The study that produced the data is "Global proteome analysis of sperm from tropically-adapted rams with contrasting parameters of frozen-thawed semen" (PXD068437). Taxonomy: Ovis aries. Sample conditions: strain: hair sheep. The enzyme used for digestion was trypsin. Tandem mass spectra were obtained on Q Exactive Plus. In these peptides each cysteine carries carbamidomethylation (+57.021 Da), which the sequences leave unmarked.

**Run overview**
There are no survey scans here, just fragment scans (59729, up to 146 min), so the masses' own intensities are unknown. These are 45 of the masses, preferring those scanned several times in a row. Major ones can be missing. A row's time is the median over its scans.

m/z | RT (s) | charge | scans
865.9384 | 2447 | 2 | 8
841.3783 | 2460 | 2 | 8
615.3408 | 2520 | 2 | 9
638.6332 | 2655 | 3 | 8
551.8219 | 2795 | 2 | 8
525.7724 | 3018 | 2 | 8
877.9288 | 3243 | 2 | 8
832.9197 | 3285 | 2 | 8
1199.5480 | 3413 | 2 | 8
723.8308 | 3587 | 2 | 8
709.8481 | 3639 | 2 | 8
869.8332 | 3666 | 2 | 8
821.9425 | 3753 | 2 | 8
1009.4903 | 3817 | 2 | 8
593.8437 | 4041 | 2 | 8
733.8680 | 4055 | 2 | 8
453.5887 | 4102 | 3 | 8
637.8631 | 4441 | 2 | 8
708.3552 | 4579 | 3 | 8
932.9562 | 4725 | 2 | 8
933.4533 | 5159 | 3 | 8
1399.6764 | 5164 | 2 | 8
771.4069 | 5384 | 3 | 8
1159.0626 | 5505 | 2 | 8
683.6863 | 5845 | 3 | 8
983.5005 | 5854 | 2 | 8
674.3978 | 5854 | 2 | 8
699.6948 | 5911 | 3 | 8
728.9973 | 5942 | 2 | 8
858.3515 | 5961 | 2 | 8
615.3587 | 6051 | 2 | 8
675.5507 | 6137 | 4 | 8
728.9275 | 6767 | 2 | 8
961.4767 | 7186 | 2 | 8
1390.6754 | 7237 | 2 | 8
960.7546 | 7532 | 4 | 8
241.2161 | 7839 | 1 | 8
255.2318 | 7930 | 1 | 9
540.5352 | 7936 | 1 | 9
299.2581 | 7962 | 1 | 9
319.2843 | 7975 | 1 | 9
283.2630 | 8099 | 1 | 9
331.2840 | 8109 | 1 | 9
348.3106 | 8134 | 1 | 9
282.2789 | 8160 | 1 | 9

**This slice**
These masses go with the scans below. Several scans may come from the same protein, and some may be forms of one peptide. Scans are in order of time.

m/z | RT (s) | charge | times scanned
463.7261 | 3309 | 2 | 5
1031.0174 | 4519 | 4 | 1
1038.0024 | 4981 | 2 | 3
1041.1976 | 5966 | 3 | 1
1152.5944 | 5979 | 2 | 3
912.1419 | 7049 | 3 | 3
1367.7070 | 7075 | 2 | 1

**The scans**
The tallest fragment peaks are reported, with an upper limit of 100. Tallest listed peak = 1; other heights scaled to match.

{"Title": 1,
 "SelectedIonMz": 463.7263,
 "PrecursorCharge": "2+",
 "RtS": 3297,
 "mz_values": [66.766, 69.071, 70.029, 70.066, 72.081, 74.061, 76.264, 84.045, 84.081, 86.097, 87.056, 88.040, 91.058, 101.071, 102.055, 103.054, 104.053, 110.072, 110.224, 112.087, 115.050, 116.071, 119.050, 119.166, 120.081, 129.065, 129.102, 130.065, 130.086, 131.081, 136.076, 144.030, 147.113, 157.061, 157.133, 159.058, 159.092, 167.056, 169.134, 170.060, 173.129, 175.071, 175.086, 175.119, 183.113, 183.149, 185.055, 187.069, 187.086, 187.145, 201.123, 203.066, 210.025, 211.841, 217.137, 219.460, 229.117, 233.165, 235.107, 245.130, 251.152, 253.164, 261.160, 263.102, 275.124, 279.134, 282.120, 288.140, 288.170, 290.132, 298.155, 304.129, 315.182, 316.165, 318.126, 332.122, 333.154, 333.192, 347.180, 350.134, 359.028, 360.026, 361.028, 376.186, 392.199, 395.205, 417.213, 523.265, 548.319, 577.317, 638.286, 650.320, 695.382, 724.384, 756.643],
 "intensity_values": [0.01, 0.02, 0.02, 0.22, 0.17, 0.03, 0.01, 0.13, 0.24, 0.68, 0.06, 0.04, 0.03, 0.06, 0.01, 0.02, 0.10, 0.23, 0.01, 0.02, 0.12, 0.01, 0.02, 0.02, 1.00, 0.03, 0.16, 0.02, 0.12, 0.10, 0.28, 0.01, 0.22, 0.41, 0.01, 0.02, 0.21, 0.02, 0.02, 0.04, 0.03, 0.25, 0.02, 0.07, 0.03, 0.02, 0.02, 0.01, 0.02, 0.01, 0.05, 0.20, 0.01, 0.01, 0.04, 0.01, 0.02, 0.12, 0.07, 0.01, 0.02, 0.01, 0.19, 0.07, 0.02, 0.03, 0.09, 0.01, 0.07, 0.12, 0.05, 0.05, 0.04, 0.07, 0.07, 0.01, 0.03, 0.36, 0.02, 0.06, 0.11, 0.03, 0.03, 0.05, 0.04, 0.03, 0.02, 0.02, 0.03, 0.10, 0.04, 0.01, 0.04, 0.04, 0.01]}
Potential peptides:
1) SDFLMWK (0.95)
Interpreted peaks:
147.113	y1
333.192	y2
577.317	y4
724.384	y5
203.066	b2
350.134	b3
129.102	y1-H2O
130.086	y1-NH3
315.182	y2-H2O
316.165	y2-NH3
185.055	b2-H2O
332.122	b3-H2O
175.071	a2
217.137	internal LM-CO
233.165	internal FL-CO
235.107	internal DF-CO
245.130	internal LM
261.160	internal FL
263.102	internal DF
290.132	internal MW-CO
318.126	internal MW
376.186	internal DFL
392.199	internal FLM
84.081	immonium K-NH3
86.097	immonium L/I
88.040	immonium D
104.053	immonium M
120.081	immonium F
159.092	immonium W

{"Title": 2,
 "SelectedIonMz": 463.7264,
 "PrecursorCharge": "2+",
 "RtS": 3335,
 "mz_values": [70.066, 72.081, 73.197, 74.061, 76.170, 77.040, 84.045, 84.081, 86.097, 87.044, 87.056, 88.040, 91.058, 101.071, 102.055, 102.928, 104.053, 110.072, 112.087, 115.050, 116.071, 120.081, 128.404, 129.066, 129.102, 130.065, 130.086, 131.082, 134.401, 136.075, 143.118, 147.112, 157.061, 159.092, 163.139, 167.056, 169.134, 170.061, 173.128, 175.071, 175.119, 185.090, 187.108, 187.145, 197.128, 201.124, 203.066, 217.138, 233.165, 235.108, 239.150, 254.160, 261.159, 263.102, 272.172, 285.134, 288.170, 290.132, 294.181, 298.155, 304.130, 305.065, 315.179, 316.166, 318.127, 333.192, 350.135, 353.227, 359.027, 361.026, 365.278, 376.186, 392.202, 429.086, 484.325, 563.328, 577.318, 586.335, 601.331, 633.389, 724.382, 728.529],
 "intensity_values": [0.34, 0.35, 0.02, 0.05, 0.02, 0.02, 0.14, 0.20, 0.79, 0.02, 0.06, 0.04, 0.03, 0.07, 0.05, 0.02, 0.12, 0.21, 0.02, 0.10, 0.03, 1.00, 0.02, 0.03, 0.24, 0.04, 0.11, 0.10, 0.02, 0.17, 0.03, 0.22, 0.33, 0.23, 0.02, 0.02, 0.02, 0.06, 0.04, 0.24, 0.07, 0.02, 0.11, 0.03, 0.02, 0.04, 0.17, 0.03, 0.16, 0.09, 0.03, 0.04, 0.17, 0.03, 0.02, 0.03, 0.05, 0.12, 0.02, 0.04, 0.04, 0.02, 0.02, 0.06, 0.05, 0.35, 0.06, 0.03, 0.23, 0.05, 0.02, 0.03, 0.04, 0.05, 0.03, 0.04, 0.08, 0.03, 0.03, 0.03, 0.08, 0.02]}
The same precursor as scan 1. The peaks in common include that scan's b2, b3, y1, y2, y4 and y5.
Potential peptides:
1) SDFLMWK (0.95)
Interpreted peaks:
147.112	y1
333.192	y2
577.318	y4
724.382	y5
203.066	b2
350.135	b3
129.102	y1-H2O
130.086	y1-NH3
315.179	y2-H2O
316.166	y2-NH3
175.071	a2
233.165	internal FL-CO
235.108	internal DF-CO
261.159	internal FL
263.102	internal DF
290.132	internal MW-CO
318.127	internal MW
376.186	internal DFL
392.202	internal FLM
84.081	immonium K-NH3
86.097	immonium L/I
88.040	immonium D
104.053	immonium M
120.081	immonium F
159.092	immonium W

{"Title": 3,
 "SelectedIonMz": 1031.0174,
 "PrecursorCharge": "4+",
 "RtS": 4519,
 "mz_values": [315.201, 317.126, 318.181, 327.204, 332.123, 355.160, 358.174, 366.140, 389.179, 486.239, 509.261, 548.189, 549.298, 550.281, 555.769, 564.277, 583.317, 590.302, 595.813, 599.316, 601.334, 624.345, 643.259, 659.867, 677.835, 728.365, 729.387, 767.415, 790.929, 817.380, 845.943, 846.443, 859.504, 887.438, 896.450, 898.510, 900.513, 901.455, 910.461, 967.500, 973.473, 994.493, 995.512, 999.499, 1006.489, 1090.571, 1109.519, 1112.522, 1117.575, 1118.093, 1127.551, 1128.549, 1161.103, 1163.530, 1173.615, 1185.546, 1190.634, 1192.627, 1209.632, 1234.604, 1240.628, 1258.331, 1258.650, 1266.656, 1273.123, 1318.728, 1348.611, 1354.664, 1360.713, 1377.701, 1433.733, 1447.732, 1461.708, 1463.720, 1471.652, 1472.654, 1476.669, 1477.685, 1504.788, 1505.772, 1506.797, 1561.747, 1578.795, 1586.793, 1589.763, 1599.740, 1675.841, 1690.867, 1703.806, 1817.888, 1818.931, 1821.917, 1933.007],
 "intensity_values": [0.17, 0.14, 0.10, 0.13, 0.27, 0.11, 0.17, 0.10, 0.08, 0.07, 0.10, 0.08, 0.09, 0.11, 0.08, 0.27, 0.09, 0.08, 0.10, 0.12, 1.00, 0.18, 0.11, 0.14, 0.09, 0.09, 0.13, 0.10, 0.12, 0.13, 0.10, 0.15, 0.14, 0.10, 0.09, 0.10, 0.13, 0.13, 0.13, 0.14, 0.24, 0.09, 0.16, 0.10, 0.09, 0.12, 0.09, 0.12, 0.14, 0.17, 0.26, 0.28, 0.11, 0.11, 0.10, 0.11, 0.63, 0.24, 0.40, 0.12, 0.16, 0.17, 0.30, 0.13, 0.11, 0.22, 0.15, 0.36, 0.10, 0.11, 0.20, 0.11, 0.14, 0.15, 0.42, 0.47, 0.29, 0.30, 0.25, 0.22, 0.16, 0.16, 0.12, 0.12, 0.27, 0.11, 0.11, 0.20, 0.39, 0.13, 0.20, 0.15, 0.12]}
Potential peptides:
1) DSFPEQLRPDYQLNPSGIMLESVADKPVHQQPPYPK (0.99)
Interpreted peaks:
601.334	y5
729.387	y6
994.493	y8
1190.634	y10
595.813	y10++
1318.728	y11
659.867	y11++
1433.733	y12
1504.788	y13
1690.867	y15
845.943	y15++
910.461	y16++
1933.007	y17
1117.575	y20++
1161.103	y21++
1209.632	y22++
1266.656	y23++
817.380	b7
973.473	b8
1185.546	b10
1348.611	b11
1476.669	b12
1589.763	b13
1703.806	b14
1173.615	y10-NH3
901.455	y16-H2O++
332.123	b3-H2O
355.160	internal PEQ
358.174	internal PPY
486.239	internal PSGIM
590.302	internal PVHQQ
624.345	internal PEQLR
846.443	y15++ isotope
1477.685	b12 isotope

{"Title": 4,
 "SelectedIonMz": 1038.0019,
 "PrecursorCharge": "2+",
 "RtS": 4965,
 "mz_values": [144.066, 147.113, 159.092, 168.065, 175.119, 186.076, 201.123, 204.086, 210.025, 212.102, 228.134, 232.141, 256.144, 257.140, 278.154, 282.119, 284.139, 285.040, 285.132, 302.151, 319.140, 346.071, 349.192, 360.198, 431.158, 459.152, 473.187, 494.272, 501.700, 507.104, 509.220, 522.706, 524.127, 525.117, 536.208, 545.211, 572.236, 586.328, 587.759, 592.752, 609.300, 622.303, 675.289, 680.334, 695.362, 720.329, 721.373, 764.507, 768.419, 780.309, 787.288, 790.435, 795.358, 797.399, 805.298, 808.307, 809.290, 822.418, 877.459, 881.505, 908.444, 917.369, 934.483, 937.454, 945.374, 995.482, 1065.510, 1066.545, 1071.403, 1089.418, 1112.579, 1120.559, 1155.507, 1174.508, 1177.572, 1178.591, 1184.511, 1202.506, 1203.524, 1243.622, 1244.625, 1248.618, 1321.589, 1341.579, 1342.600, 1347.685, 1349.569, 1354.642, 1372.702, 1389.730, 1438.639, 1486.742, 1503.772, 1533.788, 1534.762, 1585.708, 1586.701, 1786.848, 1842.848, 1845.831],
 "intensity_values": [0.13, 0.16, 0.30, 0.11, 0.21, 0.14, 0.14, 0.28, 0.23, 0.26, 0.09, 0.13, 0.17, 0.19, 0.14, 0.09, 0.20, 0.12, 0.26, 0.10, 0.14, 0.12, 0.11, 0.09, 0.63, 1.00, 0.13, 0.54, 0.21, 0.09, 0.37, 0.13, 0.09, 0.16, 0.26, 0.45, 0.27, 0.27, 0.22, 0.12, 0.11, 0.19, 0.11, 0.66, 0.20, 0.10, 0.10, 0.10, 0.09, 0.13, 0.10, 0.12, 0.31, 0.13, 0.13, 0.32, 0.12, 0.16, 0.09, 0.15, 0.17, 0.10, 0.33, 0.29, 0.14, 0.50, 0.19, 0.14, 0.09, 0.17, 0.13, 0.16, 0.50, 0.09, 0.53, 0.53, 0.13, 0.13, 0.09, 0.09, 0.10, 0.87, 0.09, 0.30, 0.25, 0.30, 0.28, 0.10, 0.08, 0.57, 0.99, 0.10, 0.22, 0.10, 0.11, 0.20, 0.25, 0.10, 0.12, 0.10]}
Potential peptides: no peptide assigned

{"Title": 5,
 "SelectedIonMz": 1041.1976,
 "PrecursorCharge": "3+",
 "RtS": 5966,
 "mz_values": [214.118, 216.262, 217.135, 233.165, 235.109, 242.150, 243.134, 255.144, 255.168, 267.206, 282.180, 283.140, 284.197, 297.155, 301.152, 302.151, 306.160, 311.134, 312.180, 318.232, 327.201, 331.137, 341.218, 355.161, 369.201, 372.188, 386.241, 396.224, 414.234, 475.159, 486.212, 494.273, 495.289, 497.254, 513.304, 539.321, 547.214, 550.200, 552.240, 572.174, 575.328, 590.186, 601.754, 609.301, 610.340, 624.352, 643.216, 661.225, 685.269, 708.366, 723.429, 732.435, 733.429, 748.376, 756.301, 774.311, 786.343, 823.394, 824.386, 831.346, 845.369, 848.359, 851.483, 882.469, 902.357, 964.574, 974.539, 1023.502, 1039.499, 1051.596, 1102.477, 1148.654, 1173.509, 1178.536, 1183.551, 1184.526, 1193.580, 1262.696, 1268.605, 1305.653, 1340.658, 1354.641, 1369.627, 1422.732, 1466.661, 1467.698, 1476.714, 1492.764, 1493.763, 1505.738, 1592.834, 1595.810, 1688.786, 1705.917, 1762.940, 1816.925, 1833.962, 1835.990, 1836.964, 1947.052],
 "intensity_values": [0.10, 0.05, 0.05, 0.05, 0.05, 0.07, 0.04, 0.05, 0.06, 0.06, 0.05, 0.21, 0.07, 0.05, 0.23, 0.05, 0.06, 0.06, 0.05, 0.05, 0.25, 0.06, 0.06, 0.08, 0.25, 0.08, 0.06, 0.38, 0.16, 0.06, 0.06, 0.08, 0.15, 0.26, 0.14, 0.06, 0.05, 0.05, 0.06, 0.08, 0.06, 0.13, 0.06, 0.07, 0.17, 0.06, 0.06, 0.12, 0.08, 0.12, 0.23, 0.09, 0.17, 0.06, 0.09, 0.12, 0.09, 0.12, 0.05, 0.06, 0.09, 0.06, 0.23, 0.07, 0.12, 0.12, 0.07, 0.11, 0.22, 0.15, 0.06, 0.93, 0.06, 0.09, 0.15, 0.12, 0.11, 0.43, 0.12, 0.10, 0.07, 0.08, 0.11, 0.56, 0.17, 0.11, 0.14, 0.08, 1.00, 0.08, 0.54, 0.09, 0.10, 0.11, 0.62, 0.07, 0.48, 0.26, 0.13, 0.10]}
Potential peptides: no confident match
Several fragments fit a peptide of similar m/z: LVNSVAGCADDALAGLVACNPSLQLLQGHR (3+), giving y2 312.180, b3 327.201, y3 369.201, b4 414.234, b5 513.304, y5 610.340, y6 723.429, y7 851.483, y8 964.574, y9 1051.596, b11 1102.477, y10 1148.654, y11 1262.696, y12 1422.732, y13 1493.763, y14 1592.834, y15 1705.917, y16 1762.940, y18 1947.052

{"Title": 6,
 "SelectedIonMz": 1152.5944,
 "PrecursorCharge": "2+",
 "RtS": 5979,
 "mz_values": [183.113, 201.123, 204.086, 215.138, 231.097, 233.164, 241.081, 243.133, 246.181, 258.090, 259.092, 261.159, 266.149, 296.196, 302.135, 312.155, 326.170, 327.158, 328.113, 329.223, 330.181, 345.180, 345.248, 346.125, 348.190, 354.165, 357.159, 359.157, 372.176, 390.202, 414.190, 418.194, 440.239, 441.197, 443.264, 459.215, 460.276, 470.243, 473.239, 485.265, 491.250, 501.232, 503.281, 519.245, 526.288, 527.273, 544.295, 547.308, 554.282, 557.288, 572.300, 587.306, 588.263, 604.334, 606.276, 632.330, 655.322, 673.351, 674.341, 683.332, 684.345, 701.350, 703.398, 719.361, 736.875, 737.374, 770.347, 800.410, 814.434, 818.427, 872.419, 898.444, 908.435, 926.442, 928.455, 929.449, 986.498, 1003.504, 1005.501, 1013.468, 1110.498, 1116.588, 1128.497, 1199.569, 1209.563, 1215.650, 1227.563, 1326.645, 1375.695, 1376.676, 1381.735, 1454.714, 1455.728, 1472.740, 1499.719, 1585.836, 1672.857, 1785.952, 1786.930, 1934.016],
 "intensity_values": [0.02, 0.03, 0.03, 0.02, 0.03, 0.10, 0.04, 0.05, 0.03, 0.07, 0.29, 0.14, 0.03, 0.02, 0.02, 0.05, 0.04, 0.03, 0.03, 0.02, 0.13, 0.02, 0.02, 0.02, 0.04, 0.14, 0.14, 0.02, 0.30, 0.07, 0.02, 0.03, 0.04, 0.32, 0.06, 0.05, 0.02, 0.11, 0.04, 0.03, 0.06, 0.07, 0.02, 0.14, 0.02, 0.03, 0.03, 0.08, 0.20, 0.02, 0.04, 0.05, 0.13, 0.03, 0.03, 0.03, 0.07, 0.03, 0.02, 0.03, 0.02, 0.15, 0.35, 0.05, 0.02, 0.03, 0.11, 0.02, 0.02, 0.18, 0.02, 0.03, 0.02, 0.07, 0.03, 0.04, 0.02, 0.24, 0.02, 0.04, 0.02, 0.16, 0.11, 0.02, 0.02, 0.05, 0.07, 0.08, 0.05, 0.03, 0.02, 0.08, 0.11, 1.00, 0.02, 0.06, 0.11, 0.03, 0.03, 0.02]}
Potential peptides: no peptide assigned

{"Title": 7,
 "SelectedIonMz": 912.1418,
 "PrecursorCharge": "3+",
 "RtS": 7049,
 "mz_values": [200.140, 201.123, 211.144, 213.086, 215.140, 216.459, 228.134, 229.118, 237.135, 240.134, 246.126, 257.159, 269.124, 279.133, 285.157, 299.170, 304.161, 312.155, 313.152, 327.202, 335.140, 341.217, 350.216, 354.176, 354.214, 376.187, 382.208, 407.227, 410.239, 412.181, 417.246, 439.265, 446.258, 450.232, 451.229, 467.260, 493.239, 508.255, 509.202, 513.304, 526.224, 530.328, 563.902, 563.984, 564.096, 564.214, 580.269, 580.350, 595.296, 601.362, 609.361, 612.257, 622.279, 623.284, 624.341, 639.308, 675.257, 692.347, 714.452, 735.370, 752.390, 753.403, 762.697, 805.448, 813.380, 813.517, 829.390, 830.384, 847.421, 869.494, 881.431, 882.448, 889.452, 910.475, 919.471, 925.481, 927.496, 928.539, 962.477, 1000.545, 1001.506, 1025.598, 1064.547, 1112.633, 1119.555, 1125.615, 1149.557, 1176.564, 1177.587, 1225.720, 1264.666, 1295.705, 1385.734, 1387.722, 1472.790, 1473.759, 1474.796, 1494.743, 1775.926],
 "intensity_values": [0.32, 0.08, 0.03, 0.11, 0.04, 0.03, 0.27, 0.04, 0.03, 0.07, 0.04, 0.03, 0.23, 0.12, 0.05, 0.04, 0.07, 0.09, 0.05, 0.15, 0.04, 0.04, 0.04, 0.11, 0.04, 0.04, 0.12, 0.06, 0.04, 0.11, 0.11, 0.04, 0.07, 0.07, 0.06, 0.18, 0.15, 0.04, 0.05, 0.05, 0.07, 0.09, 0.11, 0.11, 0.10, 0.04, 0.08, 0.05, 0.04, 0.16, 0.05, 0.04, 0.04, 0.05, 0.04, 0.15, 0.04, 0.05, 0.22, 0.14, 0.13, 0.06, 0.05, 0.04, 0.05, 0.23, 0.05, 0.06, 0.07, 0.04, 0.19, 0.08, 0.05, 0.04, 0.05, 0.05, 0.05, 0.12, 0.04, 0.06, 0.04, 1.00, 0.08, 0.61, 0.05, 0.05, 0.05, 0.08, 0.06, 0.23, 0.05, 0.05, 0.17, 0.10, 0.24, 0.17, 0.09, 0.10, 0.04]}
Potential peptides:
1) GDPAANLIEPGNLSCLSPDVLALLER (0.99)
Interpreted peaks:
304.161	y2
417.246	y3
530.328	y4
601.362	y5
714.452	y6
813.517	y7
928.539	y8
1025.598	y9
513.304	y9++
1112.633	y10
1225.720	y11
1385.734	y12
1472.790	y13
927.496	y17++
412.181	b5
526.224	b6
639.308	b7
752.390	b8
881.431	b9
1149.557	b12
257.159	y4-NH3++
509.202	b6-NH3
622.279	b7-NH3
735.370	b8-NH3
200.140	internal NL-CO
201.123	internal LS
213.086	internal DP
228.134	internal NL
240.134	internal PAA
269.124	internal PGN
285.157	internal GNL
299.170	internal ANL
312.155	internal PDV
341.217	internal NLI
354.176	internal PAAN
382.208	internal PGNL
467.260	internal PAANL
609.361	internal PDVLAL

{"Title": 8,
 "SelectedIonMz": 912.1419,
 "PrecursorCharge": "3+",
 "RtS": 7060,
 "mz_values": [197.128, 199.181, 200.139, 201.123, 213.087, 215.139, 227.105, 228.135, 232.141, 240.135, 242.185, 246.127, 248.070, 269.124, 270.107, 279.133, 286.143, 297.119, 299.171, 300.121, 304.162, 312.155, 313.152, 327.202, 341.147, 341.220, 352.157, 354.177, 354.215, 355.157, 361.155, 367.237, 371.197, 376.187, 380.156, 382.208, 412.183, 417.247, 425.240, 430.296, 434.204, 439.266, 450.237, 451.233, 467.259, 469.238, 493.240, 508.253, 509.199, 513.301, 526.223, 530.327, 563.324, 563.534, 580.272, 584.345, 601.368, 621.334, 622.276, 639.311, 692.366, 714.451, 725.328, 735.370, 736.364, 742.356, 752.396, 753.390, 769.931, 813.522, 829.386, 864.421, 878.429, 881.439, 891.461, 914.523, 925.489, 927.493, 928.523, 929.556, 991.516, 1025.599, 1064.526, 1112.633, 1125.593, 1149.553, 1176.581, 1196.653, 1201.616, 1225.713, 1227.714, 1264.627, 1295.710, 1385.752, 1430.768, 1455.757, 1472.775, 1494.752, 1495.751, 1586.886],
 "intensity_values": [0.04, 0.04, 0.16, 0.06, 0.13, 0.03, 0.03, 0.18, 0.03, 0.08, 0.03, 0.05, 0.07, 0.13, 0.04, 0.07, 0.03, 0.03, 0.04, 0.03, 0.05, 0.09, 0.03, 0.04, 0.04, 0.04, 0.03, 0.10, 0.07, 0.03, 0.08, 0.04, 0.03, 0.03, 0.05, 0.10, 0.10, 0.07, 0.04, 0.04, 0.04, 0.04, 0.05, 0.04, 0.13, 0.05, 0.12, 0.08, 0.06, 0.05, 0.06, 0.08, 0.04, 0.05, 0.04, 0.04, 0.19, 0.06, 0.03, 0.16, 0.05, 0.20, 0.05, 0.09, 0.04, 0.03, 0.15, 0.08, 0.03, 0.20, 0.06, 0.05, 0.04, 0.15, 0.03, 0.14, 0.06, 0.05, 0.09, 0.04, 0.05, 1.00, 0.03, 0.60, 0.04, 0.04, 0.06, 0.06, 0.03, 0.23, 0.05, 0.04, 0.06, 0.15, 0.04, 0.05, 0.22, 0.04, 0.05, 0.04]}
The same precursor as scan 7 and at about the same time. Recurring here: scan 7's y7, y9, y9++, y10, y11, y12, y13 and y17++.
Potential peptides:
1) GDPAANLIEPGNLSCLSPDVLALLER (0.99)
Interpreted peaks:
304.162	y2
417.247	y3
530.327	y4
601.368	y5
714.451	y6
813.522	y7
1025.599	y9
513.301	y9++
1112.633	y10
1225.713	y11
1385.752	y12
1472.775	y13
927.493	y17++
270.107	b3
341.147	b4
412.183	b5
526.223	b6
639.311	b7
752.396	b8
881.439	b9
1149.553	b12
584.345	y5-NH3
1455.757	y13-NH3
509.199	b6-NH3
622.276	b7-NH3
735.370	b8-NH3
864.421	b9-NH3
313.152	a4
200.139	internal NL-CO
201.123	internal LS
213.087	internal DP
227.105	internal EP
228.135	internal NL
240.135	internal PAA
248.070	internal SC
269.124	internal PGN
299.171	internal ANL
300.121	internal SPD
312.155	internal PDV
341.220	internal NLI
354.177	internal PAAN
361.155	internal LSC
382.208	internal PGNL
425.240	internal PDVL
467.259	internal PAANL
469.238	internal PGNLS

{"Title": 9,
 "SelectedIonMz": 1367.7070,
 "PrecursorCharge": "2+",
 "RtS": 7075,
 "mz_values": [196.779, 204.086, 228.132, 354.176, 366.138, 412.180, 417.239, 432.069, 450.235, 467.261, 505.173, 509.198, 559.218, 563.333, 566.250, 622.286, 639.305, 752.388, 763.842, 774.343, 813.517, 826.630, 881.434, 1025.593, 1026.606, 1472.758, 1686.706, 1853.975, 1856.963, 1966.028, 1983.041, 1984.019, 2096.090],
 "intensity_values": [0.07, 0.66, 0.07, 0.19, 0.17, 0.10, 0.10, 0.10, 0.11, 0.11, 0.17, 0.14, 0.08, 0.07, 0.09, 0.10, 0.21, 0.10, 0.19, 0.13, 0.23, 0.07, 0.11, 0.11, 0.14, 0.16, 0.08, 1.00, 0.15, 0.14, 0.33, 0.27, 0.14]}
The same neutral mass as scan 7, at another charge and at about the same time. Shared peaks include scan 7's b5, b7, b8, b9, y3, y7 and y9.
Potential peptides:
1) GDPAANLIEPGNLSCLSPDVLALLER (0.90)
Interpreted peaks:
417.239	y3
813.517	y7
1025.593	y9
1472.758	y13
1853.975	y17
1983.041	y18
2096.090	y19
412.180	b5
639.305	b7
752.388	b8
881.434	b9
509.198	b6-NH3
622.286	b7-NH3
228.132	internal NL
354.176	internal PAAN
467.261	internal PAANL

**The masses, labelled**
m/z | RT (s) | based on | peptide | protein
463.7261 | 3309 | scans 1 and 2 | SDFLMWK | Uncharacterized protein (A0AC11E2M7)
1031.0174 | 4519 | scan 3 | DSFPEQLRPDYQLNPSGIMLESVADKPVHQQPPYPK | Uncharacterized protein (A0AC11E2M7)
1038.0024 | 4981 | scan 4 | not assigned | -
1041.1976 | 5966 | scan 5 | not assigned | -
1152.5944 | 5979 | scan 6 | not assigned | -
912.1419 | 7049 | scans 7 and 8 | GDPAANLIEPGNLSCLSPDVLALLER | Uncharacterized protein (A0AC11E2M7)
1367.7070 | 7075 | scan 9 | GDPAANLIEPGNLSCLSPDVLALLER | Uncharacterized protein (A0AC11E2M7)

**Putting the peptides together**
- Scans 1, 2, 3, 7, 8 and 9: 3 peptides of Uncharacterized protein (A0AC11E2M7). These scans cover residues 412-437, 443-449 and 456-491 of its 1545 residues.